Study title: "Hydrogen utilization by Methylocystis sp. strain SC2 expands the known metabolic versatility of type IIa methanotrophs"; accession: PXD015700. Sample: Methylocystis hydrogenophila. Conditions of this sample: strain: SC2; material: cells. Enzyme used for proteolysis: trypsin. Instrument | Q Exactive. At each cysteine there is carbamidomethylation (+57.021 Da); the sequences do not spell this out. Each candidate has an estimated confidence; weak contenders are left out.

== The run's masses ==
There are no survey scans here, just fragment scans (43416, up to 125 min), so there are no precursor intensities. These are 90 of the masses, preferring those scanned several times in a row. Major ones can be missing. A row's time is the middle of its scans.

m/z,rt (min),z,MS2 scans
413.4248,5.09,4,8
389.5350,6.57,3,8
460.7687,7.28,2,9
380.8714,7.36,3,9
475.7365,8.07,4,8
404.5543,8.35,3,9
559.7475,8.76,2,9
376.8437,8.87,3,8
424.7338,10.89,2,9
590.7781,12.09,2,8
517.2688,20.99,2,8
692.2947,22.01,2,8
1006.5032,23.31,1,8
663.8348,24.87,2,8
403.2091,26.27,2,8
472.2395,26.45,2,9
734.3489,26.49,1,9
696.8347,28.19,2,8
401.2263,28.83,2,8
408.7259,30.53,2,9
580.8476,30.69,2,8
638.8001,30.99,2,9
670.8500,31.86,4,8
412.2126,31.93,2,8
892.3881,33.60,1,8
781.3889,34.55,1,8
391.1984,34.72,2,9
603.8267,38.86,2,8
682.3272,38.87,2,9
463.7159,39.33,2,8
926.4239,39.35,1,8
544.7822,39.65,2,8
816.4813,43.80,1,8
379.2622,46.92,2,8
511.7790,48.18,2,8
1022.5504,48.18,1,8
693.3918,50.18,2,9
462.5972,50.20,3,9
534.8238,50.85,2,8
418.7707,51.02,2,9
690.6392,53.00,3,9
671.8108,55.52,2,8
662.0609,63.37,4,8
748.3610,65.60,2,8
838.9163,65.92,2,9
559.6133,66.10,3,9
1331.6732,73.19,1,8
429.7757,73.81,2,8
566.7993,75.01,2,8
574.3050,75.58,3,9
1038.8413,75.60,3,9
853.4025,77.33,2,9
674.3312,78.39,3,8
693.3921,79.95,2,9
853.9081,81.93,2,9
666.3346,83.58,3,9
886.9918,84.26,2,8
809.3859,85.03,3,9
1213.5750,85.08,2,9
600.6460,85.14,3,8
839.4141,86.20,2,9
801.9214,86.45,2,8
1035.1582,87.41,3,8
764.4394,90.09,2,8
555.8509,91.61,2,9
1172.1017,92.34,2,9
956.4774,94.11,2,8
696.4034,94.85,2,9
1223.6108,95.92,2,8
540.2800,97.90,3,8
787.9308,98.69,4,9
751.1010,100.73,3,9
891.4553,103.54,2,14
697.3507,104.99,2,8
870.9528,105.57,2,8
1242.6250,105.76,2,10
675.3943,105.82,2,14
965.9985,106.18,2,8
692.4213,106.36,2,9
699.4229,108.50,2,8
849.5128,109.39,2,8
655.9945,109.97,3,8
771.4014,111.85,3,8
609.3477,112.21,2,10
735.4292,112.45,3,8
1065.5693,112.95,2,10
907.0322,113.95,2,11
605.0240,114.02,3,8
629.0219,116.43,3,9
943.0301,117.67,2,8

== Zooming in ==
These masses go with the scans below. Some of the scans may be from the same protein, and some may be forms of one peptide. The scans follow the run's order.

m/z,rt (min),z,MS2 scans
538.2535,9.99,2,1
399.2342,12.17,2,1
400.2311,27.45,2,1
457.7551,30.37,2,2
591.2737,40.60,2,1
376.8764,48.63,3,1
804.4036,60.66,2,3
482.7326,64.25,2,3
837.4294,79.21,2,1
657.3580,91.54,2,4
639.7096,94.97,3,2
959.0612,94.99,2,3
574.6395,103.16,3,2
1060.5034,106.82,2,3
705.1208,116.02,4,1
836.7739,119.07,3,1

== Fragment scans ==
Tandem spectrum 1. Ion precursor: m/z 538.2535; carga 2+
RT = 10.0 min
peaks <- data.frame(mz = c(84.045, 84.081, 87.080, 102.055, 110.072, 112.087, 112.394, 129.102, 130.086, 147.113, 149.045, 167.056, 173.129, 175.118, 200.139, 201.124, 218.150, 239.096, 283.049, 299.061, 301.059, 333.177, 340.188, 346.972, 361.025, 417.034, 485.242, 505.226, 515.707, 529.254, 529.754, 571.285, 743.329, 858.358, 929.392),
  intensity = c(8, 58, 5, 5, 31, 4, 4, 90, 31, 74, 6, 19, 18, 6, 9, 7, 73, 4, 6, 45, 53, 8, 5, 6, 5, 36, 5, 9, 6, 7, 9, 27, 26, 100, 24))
Putative peptide: RDLADGDDAK
Estimated confidence: strong
Source protein: Ribosome-binding factor A (rbfA, A0A3G8M6X0, Methylocystis rosea)
Peak assignments: 858.358: b8, 129.102: y1-H2O, 147.113: y1, 218.150: y2, 84.081: K-NH3 immonium, 130.086: y1-NH3, 571.285: b5, 743.329: b7, 929.392: b9, 200.139: y2-H2O, 529.754: parent-H2O^2+ iso1, 505.226: y5, 333.177: y3, 529.254: parent-H2O^2+, 201.124: y2-NH3, 112.087: R-NH3 immonium

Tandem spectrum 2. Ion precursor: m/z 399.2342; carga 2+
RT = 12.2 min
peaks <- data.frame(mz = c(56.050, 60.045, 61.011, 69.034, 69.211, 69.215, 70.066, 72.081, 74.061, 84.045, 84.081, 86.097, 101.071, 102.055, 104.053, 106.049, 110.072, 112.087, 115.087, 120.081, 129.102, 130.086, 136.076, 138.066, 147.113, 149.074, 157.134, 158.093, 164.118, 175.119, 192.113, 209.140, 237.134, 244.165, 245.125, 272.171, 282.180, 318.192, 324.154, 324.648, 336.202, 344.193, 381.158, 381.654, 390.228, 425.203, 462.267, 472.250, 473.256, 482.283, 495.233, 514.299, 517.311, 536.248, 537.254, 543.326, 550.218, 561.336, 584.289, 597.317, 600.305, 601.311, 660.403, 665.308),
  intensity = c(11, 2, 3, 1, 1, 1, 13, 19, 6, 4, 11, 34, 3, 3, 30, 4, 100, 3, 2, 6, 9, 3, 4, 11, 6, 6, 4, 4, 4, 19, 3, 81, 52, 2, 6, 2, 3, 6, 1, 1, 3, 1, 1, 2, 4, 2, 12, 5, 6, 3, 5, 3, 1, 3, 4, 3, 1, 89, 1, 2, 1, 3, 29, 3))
Putative peptide: HVVTVSR
Estimated confidence: very strong
Source protein: Ribosome-binding factor A (rbfA, A0A3G8M6X0, Methylocystis rosea)
Peak assignments: 110.072: H immonium, 561.336: y5, 209.140: a2, 237.134: b2, 660.403: y6, 175.119: y1, 72.081: V immonium, 462.267: y4, 318.192: b3-H2O, 74.061: T immonium, 245.125: y2-NH3, 158.093: y1-NH3, 390.228: parent-H2O^2+, 112.087: R-NH3 immonium, 336.202: b3, 543.326: y5-H2O, 60.045: S immonium, 344.193: y3-NH3

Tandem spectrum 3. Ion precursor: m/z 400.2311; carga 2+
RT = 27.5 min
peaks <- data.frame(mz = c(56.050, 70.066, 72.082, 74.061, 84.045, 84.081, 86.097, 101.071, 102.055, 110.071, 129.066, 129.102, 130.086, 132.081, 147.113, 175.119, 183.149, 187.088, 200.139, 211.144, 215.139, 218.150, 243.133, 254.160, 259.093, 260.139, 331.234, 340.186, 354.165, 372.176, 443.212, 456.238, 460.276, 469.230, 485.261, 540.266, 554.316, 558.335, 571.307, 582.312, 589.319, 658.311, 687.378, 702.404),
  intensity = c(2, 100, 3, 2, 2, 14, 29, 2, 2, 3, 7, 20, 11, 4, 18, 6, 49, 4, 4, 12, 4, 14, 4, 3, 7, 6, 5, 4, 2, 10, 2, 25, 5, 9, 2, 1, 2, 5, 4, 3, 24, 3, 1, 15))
Putative peptide: LPELEAK
Estimated confidence: moderate
Runners-up: PLELEAK [very weak]
Two adjacent residues could be the other way round.
Source protein: 5,6-dimethylbenzimidazole synthase (bluB, A0ABX6EF32, Methylocystis rosea), if the peptide is right
Peak assignments for the first candidate: 70.066: P immonium, 183.149: a2, 86.097: L/I immonium, 589.319: y5, 129.102: y1-H2O, 147.113: y1, 84.081: K-NH3 immonium, 218.150: y2, 211.144: b2, 130.086: y1-NH3, 372.176: ELE internal, 469.230: PELE internal, 460.276: y4, 215.139: EL-CO internal, 243.133: EL internal, 571.307: y5-H2O, 340.186: b3, 200.139: y2-H2O, 582.312: b5, 443.212: ELEA internal, 354.165: ELE-H2O internal, 84.045: E-H2O immonium, 102.055: E immonium, 554.316: a5, 540.266: PELEA internal

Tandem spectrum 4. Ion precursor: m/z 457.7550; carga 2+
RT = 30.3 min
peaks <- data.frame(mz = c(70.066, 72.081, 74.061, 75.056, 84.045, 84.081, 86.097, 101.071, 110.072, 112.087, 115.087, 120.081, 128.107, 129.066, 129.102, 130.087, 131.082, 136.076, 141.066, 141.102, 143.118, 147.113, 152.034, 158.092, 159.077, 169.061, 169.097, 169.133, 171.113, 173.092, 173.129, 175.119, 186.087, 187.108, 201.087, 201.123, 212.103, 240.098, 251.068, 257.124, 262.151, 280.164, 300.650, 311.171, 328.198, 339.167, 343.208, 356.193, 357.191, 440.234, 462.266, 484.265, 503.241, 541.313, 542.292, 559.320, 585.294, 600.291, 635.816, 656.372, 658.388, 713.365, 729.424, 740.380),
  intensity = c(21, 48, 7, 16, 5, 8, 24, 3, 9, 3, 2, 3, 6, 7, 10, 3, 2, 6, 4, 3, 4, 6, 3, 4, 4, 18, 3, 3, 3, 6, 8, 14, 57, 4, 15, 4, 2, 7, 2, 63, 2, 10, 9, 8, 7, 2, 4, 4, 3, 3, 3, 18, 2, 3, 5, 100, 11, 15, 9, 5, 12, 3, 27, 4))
Putative peptide: NAALDAALR
Estimated confidence: very weak
Source protein: Ribonuclease VapC (vapC, A0ABX6EFC5, Methylocystis rosea), if the peptide is right
Peak assignments: 257.124: b3, 186.087: b2, 729.424: y7, 86.097: L/I immonium, 169.061: b2-NH3, 175.119: y1, 658.388: y6, 240.098: b3-NH3, 158.092: a2, 112.087: R-NH3 immonium

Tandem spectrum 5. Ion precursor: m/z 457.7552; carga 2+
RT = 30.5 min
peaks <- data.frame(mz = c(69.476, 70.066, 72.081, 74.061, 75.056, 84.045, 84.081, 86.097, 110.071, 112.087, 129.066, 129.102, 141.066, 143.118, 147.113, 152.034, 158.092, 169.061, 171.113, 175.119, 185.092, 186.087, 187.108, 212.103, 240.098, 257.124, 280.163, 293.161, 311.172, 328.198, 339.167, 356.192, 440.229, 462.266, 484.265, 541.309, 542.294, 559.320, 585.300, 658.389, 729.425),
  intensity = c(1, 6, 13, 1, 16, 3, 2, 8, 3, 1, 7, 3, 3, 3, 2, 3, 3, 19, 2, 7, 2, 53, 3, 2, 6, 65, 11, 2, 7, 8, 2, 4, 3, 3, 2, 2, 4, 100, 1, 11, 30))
Putative peptide: NAALDAALR
Estimated confidence: weak
Source protein: Ribonuclease VapC (vapC, A0ABX6EFC5, Methylocystis rosea), if the peptide is right
Peak assignments: 257.124: b3, 186.087: b2, 729.425: y7, 169.061: b2-NH3, 658.389: y6, 86.097: L/I immonium, 175.119: y1, 240.098: b3-NH3, 158.092: a2, 112.087: R-NH3 immonium

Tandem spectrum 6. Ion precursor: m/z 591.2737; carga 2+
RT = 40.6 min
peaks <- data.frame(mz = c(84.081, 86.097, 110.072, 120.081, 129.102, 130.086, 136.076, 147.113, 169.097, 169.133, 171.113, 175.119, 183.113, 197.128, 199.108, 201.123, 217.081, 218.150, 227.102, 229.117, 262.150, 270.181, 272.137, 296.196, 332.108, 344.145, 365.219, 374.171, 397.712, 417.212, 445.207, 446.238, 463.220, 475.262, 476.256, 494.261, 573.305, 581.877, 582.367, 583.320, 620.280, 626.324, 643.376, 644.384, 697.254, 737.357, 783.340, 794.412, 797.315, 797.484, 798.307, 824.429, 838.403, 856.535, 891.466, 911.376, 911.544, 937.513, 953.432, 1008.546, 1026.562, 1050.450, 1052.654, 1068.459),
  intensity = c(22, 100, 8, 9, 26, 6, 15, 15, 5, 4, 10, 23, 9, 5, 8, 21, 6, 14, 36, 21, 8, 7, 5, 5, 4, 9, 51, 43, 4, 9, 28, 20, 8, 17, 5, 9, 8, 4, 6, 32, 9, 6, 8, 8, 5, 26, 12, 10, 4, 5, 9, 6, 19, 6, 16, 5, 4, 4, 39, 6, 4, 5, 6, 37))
Putative peptide: IDDTFDNVSR
Estimated confidence: very strong
Source protein: Ribosome-binding factor A (rbfA, A0A3G8M6X0, Methylocystis rosea)
Peak assignments: 86.097: L/I immonium, 953.432: y8, 1068.459: y9, 737.357: y6, 175.119: y1, 201.123: a2, 229.117: b2, 838.403: y7, 475.262: y4, 120.081: F immonium, 344.145: b3, 262.150: y2, 1050.450: y9-H2O, 332.108: DDT internal
Probably mixed in: RDNPELVLAR (2+), giving 272.137: b2, 797.484: y7, 824.429: b7, 937.513: b8, 1008.546: b9, 1026.562: y9

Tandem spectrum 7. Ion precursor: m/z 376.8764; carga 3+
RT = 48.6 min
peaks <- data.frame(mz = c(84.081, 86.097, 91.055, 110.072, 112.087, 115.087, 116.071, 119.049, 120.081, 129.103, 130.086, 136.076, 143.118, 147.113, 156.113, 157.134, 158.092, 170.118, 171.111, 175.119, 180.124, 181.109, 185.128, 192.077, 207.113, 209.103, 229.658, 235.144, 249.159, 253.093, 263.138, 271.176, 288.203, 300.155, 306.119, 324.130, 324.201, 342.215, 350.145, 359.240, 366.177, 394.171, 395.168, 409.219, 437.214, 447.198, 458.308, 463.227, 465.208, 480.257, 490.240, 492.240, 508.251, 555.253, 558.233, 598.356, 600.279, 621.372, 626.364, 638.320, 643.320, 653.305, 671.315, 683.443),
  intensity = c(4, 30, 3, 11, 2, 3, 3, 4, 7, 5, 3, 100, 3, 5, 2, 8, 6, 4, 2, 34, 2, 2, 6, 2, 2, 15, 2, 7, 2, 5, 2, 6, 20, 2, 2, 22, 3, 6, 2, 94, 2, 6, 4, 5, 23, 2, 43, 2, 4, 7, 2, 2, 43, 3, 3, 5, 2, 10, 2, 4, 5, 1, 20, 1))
Putative peptide: no confident match

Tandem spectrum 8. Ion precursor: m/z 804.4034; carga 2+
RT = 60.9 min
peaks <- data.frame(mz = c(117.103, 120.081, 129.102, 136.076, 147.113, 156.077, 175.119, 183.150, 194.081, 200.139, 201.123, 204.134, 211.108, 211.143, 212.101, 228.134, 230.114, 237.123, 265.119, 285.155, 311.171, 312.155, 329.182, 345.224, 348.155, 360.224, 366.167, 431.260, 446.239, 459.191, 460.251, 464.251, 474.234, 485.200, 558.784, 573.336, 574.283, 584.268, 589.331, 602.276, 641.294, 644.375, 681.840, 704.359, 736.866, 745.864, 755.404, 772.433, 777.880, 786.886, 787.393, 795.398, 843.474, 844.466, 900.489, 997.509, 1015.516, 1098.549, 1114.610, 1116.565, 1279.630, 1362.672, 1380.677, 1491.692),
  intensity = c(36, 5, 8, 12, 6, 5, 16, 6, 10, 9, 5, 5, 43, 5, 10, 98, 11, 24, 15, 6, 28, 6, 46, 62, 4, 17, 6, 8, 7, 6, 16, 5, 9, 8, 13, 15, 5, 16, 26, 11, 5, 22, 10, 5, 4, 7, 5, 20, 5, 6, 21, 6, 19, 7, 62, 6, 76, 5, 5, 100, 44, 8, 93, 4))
Putative peptide: VQTYTDGAQALDGLR
Estimated confidence: very strong
Source protein: Response regulator transcription factor (F7D13_11280, A0ABX6EIG6, Methylocystis rosea)
Peak assignments: 1116.565: y11, 228.134: b2, 1380.677: y13, 1015.516: y10, 900.489: y9, 345.224: y3, 329.182: b3, 1279.630: y12, 211.108: b2-NH3, 311.171: b3-H2O, 237.123: TY-CO internal, 644.375: y6, 772.433: y7, 843.474: y8, 175.119: y1, 460.251: y4, 265.119: TY internal, 573.336: y5, 558.784: y11^2+, 136.076: Y immonium, 230.114: QT internal, 681.840: y13-H2O^2+, 212.101: QT-H2O internal, 474.234: b4-H2O, 200.139: a2, 1362.672: y13-H2O, 745.864: y14-H2O^2+, 795.398: parent-H2O^2+, 366.167: TYT internal, 997.509: y10-H2O, 312.155: b3-NH3, 1098.549: y11-H2O, 755.404: y7-NH3, 348.155: TYT-H2O internal

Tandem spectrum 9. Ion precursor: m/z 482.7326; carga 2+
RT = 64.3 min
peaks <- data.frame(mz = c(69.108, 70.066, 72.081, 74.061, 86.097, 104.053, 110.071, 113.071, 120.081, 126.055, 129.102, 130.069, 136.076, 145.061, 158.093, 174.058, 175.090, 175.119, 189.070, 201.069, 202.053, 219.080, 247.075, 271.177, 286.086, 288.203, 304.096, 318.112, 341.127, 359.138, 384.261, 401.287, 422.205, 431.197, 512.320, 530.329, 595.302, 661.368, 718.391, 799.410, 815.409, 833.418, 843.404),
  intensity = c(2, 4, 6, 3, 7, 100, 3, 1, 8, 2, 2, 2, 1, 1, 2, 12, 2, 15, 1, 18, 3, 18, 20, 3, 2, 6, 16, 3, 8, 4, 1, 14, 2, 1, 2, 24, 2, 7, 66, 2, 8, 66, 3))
Putative peptide: MDGMELLR
Estimated confidence: very strong
Source protein: Response regulator transcription factor (F7D13_11280, A0ABX6EIG6, Methylocystis rosea)
Peak assignments: 104.053: M immonium, 833.418: y7, 718.391: y6, 530.329: y4, 247.075: b2, 219.080: a2, 304.096: b3, 175.119: y1, 401.287: y3, 815.409: y7-H2O, 661.368: y5, 86.097: L/I immonium, 288.203: y2, 318.112: GME internal, 271.177: y2-NH3, 512.320: y4-H2O, 286.086: b3-H2O, 158.093: y1-NH3, 384.261: y3-NH3, 189.070: GM internal, 431.197: GMEL internal

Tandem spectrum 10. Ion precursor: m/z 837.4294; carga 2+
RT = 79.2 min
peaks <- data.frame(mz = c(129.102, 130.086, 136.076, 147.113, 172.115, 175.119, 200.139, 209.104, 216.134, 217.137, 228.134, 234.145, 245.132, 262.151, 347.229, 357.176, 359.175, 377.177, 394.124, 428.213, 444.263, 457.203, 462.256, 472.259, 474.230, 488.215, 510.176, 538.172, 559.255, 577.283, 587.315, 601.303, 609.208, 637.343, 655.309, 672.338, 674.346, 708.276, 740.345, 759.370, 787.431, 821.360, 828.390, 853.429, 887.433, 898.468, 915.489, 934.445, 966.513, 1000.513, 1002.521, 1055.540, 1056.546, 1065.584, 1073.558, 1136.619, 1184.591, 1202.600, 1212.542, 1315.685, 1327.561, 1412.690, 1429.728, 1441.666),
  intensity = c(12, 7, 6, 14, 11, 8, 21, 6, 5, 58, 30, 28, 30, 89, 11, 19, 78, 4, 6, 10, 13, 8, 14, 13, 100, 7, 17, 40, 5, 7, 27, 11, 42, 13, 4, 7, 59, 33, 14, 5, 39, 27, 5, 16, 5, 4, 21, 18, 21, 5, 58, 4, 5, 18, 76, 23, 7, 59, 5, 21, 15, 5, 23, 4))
Putative peptide: MINLEASQLSLPDSR
Estimated confidence: very strong
Source protein: Yip1 domain-containing protein (EHO51_15175, A0A3G8MAV3, Methylocystis rosea)
Peak assignments: 474.230: y4, 262.151: y2, 359.175: b3, 1073.558: y10, 1202.600: y11, 674.346: y6, 217.137: a2, 1002.521: y9, 787.431: y7, 228.134: IN internal, 245.132: b2, 587.315: y5, 1429.728: y13, 1315.685: y12, 915.489: y8, 200.139: IN-CO internal, 357.176: NLE internal, 472.259: b4, 444.263: a4, 601.303: b5, 428.213: NLEA internal, 457.203: y4-NH3, 175.119: y1, 1184.591: y11-H2O, 672.338: b6, 1000.513: b9, 887.433: b8, 759.370: b7, 1056.546: y10-H2O iso1, 377.177: y3, 1055.540: y10-H2O, 898.468: y8-NH3, 655.309: b6-NH3

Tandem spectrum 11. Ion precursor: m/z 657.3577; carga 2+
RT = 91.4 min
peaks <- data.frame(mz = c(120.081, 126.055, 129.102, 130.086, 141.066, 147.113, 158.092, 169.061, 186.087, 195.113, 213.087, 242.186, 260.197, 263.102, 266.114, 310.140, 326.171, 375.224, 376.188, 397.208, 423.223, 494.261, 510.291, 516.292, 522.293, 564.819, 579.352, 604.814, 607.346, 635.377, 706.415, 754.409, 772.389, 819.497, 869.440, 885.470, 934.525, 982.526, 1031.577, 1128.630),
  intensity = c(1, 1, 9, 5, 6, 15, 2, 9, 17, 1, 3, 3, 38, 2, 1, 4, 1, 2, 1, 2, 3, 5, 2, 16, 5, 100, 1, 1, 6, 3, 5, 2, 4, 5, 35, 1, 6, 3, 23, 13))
Putative peptide: ANPPDLAIFDIK
Estimated confidence: very strong
Source protein: Response regulator transcription factor (F7D13_11280, A0ABX6EIG6, Methylocystis rosea)
Peak assignments: 564.819: y10^2+, 260.197: y2, 1031.577: y9, 186.087: b2, 516.292: y9^2+, 147.113: y1, 1128.630: y10, 129.102: y1-H2O, 169.061: b2-NH3, 607.346: PPDLAI internal, 934.525: y8, 522.293: y4, 130.086: y1-NH3, 819.497: y7, 494.261: PPDLA internal, 706.415: y6, 310.140: PPD internal, 423.223: PPDL internal, 635.377: y5, 213.087: PD internal, 242.186: y2-H2O, 397.208: PDLA internal, 375.224: y3, 158.092: a2, 263.102: FD internal, 510.291: PDLAI internal, 326.171: PDL internal, 195.113: PP internal, 266.114: b3-NH3, 376.188: IFD internal, 120.081: F immonium

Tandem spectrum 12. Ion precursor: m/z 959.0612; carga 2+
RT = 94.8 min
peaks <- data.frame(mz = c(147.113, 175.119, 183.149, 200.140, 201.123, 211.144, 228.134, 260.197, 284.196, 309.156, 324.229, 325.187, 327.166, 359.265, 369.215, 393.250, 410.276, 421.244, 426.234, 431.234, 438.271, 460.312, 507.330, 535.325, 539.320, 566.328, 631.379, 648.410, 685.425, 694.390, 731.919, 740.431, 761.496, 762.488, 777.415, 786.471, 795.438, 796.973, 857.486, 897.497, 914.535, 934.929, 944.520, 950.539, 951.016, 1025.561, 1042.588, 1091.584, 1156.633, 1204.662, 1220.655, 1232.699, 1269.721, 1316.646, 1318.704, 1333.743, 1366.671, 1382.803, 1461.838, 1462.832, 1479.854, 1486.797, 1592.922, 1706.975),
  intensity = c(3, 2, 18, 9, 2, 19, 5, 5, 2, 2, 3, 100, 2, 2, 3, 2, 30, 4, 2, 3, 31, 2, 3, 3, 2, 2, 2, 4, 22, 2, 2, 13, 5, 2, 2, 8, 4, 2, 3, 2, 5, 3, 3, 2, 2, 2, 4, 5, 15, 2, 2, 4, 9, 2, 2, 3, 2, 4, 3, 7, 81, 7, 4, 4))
Putative peptide: PINIPLLNQQTPQTVLK
Estimated confidence: very strong
Source protein: Yip1 domain-containing protein (EHO51_15175, A0A3G8MAV3, Methylocystis rosea)
Peak assignments: 325.187: b3, 1479.854: y13, 438.271: b4, 410.276: a4, 685.425: y6, 211.144: b2, 183.149: a2, 1156.633: y10, 740.431: y13^2+, 1269.721: y11, 200.140: IN-CO internal, 786.471: y7, 1462.832: y13-NH3, 228.134: IN internal, 260.197: y2, 914.535: y8, 761.496: b7, 648.410: b6, 421.244: b4-NH3, 1042.588: y9, 1706.975: y15, 1382.803: y12, 1232.699: b11, 535.325: b5, 1461.838: y13-H2O, 147.113: y1, 324.229: IPL internal, 507.330: a5, 796.973: y14^2+, 359.265: y3, 309.156: QTP-H2O internal, 566.328: PLLNQ internal, 1025.561: y9-NH3, 694.390: PLLNQQ internal, 426.234: PQTV internal, 460.312: y4, 201.123: TV internal, 327.166: QTP internal, 539.320: PQTVL internal, 631.379: b6-NH3, 731.919: y13-NH3^2+, 897.497: y8-NH3

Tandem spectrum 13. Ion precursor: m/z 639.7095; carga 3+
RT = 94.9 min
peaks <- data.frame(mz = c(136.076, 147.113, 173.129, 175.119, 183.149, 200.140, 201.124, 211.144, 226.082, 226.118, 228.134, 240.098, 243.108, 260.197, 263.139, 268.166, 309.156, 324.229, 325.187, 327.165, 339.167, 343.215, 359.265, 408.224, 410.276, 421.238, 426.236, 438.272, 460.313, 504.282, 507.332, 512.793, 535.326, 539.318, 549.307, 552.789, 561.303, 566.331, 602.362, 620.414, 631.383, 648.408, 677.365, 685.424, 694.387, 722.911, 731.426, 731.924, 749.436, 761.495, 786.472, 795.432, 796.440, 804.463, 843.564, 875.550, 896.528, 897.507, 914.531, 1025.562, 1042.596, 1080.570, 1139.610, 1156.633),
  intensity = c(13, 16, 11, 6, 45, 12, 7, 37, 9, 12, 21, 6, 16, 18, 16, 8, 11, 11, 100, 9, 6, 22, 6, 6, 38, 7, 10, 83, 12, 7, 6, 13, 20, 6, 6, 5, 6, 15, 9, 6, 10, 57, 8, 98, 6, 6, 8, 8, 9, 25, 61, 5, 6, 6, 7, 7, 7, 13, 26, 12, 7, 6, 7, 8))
Same neutral mass as scan 12, in a different charge state and at about the same time. Recurring here: scan 12's y2, y3, y4, y6, y7, y8, y9 and y10.
Putative peptide: PINIPLLNQQTPQTVLK
Estimated confidence: very strong
Source protein: Yip1 domain-containing protein (EHO51_15175, A0A3G8MAV3, Methylocystis rosea)
Peak assignments: 325.187: b3, 685.424: y6, 438.272: b4, 786.472: y7, 648.408: b6, 183.149: a2, 410.276: a4, 211.144: b2, 914.531: y8, 761.495: b7, 343.215: y6^2+, 228.134: IN internal, 535.326: b5, 260.197: y2, 147.113: y1, 243.108: NQ internal, 566.331: PLLNQ internal, 897.507: y8-NH3, 512.793: y9-H2O^2+, 200.140: IN-CO internal, 460.313: y4, 226.118: PQ internal, 1025.562: y9-NH3, 324.229: IPL internal, 173.129: TV-CO internal, 309.156: QTP-H2O internal, 426.236: PQTV internal, 631.383: b6-NH3, 327.165: QTP internal, 731.924: y13-NH3^2+, 731.426: y13-H2O^2+, 1156.633: y10, 1042.596: y9, 896.528: y8-H2O, 201.124: TV internal, 1139.610: y10-NH3, 694.387: PLLNQQ internal, 359.265: y3, 620.414: a6, 507.332: a5, 539.318: PQTVL internal

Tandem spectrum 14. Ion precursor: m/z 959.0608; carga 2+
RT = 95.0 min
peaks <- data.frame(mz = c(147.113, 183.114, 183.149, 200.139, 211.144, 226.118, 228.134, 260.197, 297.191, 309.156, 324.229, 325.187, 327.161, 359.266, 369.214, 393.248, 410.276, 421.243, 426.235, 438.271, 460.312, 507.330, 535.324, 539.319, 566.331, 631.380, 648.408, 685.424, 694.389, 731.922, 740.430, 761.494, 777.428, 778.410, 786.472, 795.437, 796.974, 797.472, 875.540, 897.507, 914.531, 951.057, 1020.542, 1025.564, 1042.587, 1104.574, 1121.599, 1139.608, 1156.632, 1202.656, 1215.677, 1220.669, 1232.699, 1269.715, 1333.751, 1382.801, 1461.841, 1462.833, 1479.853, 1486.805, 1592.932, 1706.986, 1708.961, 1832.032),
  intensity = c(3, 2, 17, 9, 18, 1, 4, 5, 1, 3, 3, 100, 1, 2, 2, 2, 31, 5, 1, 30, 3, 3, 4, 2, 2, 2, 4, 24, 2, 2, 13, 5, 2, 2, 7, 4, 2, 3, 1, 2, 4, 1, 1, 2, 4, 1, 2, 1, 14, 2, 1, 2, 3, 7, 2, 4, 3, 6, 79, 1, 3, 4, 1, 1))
The same neutral mass as scan 13, at another charge and at about the same time. The peaks in common include scan 13's y2, y3, y4, y6, y7, y8, y9 and y10.
Putative peptide: PINIPLLNQQTPQTVLK
Estimated confidence: very strong
Source protein: Yip1 domain-containing protein (EHO51_15175, A0A3G8MAV3, Methylocystis rosea)
Peak assignments: 325.187: b3, 1479.853: y13, 410.276: a4, 438.271: b4, 685.424: y6, 211.144: b2, 183.149: a2, 1156.632: y10, 740.430: y13^2+, 200.139: IN-CO internal, 1269.715: y11, 786.472: y7, 1462.833: y13-NH3, 260.197: y2, 421.243: b4-NH3, 761.494: b7, 228.134: IN internal, 648.408: b6, 1042.587: y9, 914.531: y8, 1382.801: y12, 535.324: b5, 1706.986: y15, 1592.932: y14, 1461.841: y13-H2O, 507.330: a5, 324.229: IPL internal, 797.472: y14^2+ iso1, 147.113: y1, 1232.699: b11, 460.312: y4, 731.922: y13-NH3^2+, 359.266: y3, 796.974: y14^2+, 694.389: PLLNQQ internal, 566.331: PLLNQ internal, 1025.564: y9-NH3, 897.507: y8-NH3, 539.319: PQTVL internal, 631.380: b6-NH3, 426.235: PQTV internal, 1139.608: y10-NH3, 875.540: b8, 226.118: PQ internal, 1215.677: b11-NH3, 297.191: a3

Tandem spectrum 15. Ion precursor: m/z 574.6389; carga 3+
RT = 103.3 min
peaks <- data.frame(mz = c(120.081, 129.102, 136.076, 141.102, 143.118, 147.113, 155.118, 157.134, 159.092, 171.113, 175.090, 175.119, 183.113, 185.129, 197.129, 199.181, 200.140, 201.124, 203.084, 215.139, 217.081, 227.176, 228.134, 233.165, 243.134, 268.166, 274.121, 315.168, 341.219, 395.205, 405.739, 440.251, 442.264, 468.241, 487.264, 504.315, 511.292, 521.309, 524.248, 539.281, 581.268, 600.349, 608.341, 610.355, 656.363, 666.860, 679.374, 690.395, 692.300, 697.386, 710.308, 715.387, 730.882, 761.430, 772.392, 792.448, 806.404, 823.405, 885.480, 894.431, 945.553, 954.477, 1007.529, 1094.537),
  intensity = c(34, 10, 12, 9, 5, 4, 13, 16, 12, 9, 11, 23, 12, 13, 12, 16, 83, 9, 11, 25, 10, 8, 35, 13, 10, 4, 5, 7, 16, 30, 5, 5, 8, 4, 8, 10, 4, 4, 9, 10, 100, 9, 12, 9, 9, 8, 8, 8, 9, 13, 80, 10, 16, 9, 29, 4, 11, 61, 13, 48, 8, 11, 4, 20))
Putative peptide: NILTSVSIALEGEGYR
Estimated confidence: very strong
Source protein: Response regulator transcription factor (F7D13_11280, A0ABX6EIG6, Methylocystis rosea)
Peak assignments: 581.268: y5, 200.140: a2, 710.308: y6, 823.405: y7, 894.431: y8, 228.134: b2, 395.205: y3, 215.139: LT internal, 175.119: y1, 1094.537: y10, 199.181: IL-CO internal, 341.219: b3, 157.134: IA-CO internal, 697.386: b7-H2O, 185.129: IA internal, 183.113: SI-H2O internal, 136.076: Y immonium, 197.129: LT-H2O internal, 243.134: LE internal, 715.387: b7, 610.355: b6-H2O, 524.248: y4, 692.300: y6-H2O, 201.124: SI internal, 442.264: b4, 227.176: IL internal, 1007.529: y9, 511.292: b5-H2O

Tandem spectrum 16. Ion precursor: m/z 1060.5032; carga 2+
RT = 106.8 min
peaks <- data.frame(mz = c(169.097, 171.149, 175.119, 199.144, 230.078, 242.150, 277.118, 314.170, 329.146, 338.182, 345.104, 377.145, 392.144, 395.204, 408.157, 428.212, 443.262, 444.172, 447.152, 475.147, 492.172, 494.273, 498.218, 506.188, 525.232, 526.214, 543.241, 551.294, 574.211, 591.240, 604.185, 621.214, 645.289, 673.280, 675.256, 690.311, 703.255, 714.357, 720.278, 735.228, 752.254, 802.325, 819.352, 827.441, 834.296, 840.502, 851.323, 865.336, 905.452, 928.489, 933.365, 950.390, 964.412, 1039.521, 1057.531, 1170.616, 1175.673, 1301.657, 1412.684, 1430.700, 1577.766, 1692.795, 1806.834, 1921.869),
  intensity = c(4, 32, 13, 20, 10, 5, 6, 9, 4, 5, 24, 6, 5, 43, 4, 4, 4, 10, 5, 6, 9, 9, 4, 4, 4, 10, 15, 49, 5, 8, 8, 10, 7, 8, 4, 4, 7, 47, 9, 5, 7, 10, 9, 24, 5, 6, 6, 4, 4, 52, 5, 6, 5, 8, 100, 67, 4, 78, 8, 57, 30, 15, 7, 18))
Putative peptide: VVDNDFEMIETLYGVGYR
Estimated confidence: very strong
Source protein: Response regulator transcription factor (F7D13_11280, A0ABX6EIG6, Methylocystis rosea)
Peak assignments: 1057.531: y9, 1301.657: y11, 1170.616: y10, 1430.700: y12, 928.489: y8, 551.294: y5, 714.357: y6, 395.204: y3, 171.149: a2, 1577.766: y13, 827.441: y7, 345.104: DND internal, 199.144: b2, 1921.869: y16, 543.241: b5, 1692.795: y14, 175.119: y1, 230.078: DN internal, 802.325: b7-NH3, 526.214: b5-NH3, 444.172: VDND internal, 819.352: b7, 314.170: b3, 492.172: DNDF internal, 494.273: y4, 673.280: b6-NH3, 1412.684: y12-H2O, 1039.521: y9-H2O, 1806.834: y15, 277.118: FE internal, 950.390: b8, 377.145: NDF internal, 933.365: b8-NH3, 338.182: y2, 392.144: DFE internal, 329.146: VDN internal, 690.311: b6, 506.188: NDFE internal, 428.212: b4, 525.232: b5-H2O, 408.157: FEM internal

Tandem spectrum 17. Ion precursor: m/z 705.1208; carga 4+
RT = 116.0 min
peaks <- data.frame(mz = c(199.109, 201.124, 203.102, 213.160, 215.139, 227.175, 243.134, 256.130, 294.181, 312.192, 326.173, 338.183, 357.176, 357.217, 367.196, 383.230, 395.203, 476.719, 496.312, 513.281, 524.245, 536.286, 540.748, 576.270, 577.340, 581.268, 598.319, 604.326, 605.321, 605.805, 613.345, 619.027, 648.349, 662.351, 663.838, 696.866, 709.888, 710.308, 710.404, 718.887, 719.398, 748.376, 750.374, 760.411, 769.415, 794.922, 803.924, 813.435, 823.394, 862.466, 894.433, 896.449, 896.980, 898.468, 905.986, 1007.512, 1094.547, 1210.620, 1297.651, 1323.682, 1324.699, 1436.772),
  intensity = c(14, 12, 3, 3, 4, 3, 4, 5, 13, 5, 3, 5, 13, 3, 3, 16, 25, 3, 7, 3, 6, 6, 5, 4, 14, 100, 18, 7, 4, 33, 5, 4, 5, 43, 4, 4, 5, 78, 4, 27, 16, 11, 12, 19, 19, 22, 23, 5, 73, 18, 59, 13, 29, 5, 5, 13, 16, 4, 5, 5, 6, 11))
Relative to scan 15, the neutral mass is about 1095.56 Da heavier. Shared peaks include that scan's y3, y4, y5, y6, y7, y8, y9 and y10. Shifted by that mass: scan 15's b2 to 1323.682 (b12 here), b3 to 1436.772 (b13 here).
Putative peptide: PTIALVDDDRNILTSVSIALEGEGYR
Estimated confidence: very strong
Source protein: Response regulator transcription factor (F7D13_11280, A0ABX6EIG6, Methylocystis rosea)
Peak assignments: 581.268: y5, 710.308: y6, 823.394: y7, 894.433: y8, 662.351: b12^2+, 605.805: b11^2+, 896.980: b17-H2O^2+, 718.887: b13^2+, 395.203: y3, 803.924: b15-H2O^2+, 769.415: b14^2+, 760.411: b14-H2O^2+, 862.466: b16^2+, 1094.547: y10, 383.230: b4, 199.109: b2, 294.181: b3-H2O, 1007.512: y9, 201.124: SI internal, 1436.772: b13, 496.312: b5, 524.245: y4, 709.888: b13-H2O^2+, 338.183: y2, 1323.682: b12, 312.192: b3, 905.986: b17^2+, 710.404: b7, 1210.620: b11, 243.134: LE internal, 215.139: TI internal, 227.175: IL internal, 213.160: LV internal

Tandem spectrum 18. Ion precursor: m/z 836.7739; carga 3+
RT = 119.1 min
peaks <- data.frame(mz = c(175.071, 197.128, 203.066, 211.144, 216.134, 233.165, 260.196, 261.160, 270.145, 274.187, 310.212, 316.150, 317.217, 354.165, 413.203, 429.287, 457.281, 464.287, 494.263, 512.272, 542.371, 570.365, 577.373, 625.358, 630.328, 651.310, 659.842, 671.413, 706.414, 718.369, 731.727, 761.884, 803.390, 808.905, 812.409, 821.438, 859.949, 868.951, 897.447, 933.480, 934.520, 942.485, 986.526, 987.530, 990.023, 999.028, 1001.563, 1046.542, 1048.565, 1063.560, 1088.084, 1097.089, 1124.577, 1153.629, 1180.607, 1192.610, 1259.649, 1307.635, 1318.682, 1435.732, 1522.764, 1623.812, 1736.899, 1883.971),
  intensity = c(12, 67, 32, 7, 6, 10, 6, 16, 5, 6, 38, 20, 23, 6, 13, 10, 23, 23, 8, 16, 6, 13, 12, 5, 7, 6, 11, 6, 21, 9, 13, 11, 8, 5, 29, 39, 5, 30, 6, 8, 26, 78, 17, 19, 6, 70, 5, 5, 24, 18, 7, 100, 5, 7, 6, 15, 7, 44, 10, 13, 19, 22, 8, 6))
Putative peptide: SDLPVIFLTSKDEEIDELFGLK
Estimated confidence: very strong
Source protein: Response regulator transcription factor (F7D13_11280, A0ABX6EIG6, Methylocystis rosea)
Peak assignments: 1097.089: y19^2+, 942.485: y16^2+, 999.028: y17^2+, 197.128: PV internal, 1307.635: y11, 821.438: y7, 310.212: LPV internal, 203.066: b2, 868.951: y15^2+, 812.409: y14^2+, 934.520: y8, 1048.565: y18^2+, 464.287: y4, 457.281: PVIF internal, 317.217: y3, 1623.812: y14, 706.414: y6, 316.150: b3, 1522.764: y13, 1063.560: y9, 512.272: b5, 261.160: IF internal, 1192.610: y10, 413.203: b4, 1435.732: y12, 570.365: PVIFL internal, 731.727: y19^3+, 175.071: a2, 577.373: y5, 761.884: y13^2+, 233.165: IF-CO internal, 718.369: y12^2+, 933.480: y16-H2O^2+, 494.263: b5-H2O, 1736.899: y15, 1153.629: y20^2+, 1088.084: y19-H2O^2+, 211.144: LP internal, 671.413: PVIFLT internal, 1883.971: y16, 216.134: SK internal, 990.023: y17-H2O^2+, 260.196: y2, 625.358: b6, 859.949: y15-H2O^2+, 1046.542: y9-NH3

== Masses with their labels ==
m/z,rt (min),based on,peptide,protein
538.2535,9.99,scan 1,RDLADGDDAK,rbfA
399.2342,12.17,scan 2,HVVTVSR,rbfA
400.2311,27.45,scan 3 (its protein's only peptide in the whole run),LPELEAK (uncertain),"bluB, if the peptide is right (rests on one peptide)"
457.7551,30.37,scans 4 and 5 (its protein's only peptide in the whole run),NAALDAALR (only a guess),"vapC, if the peptide is right (rests on one peptide)"
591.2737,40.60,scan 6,IDDTFDNVSR,rbfA
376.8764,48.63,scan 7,unassigned,-
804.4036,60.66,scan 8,VQTYTDGAQALDGLR,Response regulator transcription factor (A0ABX6EIG6)
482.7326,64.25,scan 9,MDGMELLR,Response regulator transcription factor (A0ABX6EIG6)
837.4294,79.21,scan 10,MINLEASQLSLPDSR,Yip1 domain-containing protein (A0A3G8MAV3)
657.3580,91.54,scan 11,ANPPDLAIFDIK,Response regulator transcription factor (A0ABX6EIG6)
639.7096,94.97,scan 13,PINIPLLNQQTPQTVLK,Yip1 domain-containing protein (A0A3G8MAV3)
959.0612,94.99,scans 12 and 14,PINIPLLNQQTPQTVLK,Yip1 domain-containing protein (A0A3G8MAV3)
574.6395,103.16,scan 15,NILTSVSIALEGEGYR,Response regulator transcription factor (A0ABX6EIG6)
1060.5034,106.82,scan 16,VVDNDFEMIETLYGVGYR,Response regulator transcription factor (A0ABX6EIG6)
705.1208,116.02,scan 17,PTIALVDDDRNILTSVSIALEGEGYR,Response regulator transcription factor (A0ABX6EIG6)
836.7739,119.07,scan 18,SDLPVIFLTSKDEEIDELFGLK,Response regulator transcription factor (A0ABX6EIG6)

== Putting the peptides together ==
- Scans 1, 2 and 6: 3 peptides of Ribosome-binding factor A (rbfA, A0A3G8M6X0, Methylocystis rosea). These scans cover residues 44-50, 106-115 and 127-136 of its 142 residues.
- Scans 8, 9, 11, 15, 16, 17 and 18: 7 peptides of Response regulator transcription factor (F7D13_11280, A0ABX6EIG6, Methylocystis rosea). These scans cover residues 2-54, 58-65, 71-92 and 211-228 of its 232 residues.
- Scans 10, 12, 13 and 14: 2 peptides of Yip1 domain-containing protein (EHO51_15175, A0A3G8MAV3, Methylocystis rosea). These scans cover residues 2-33 of its 176 residues.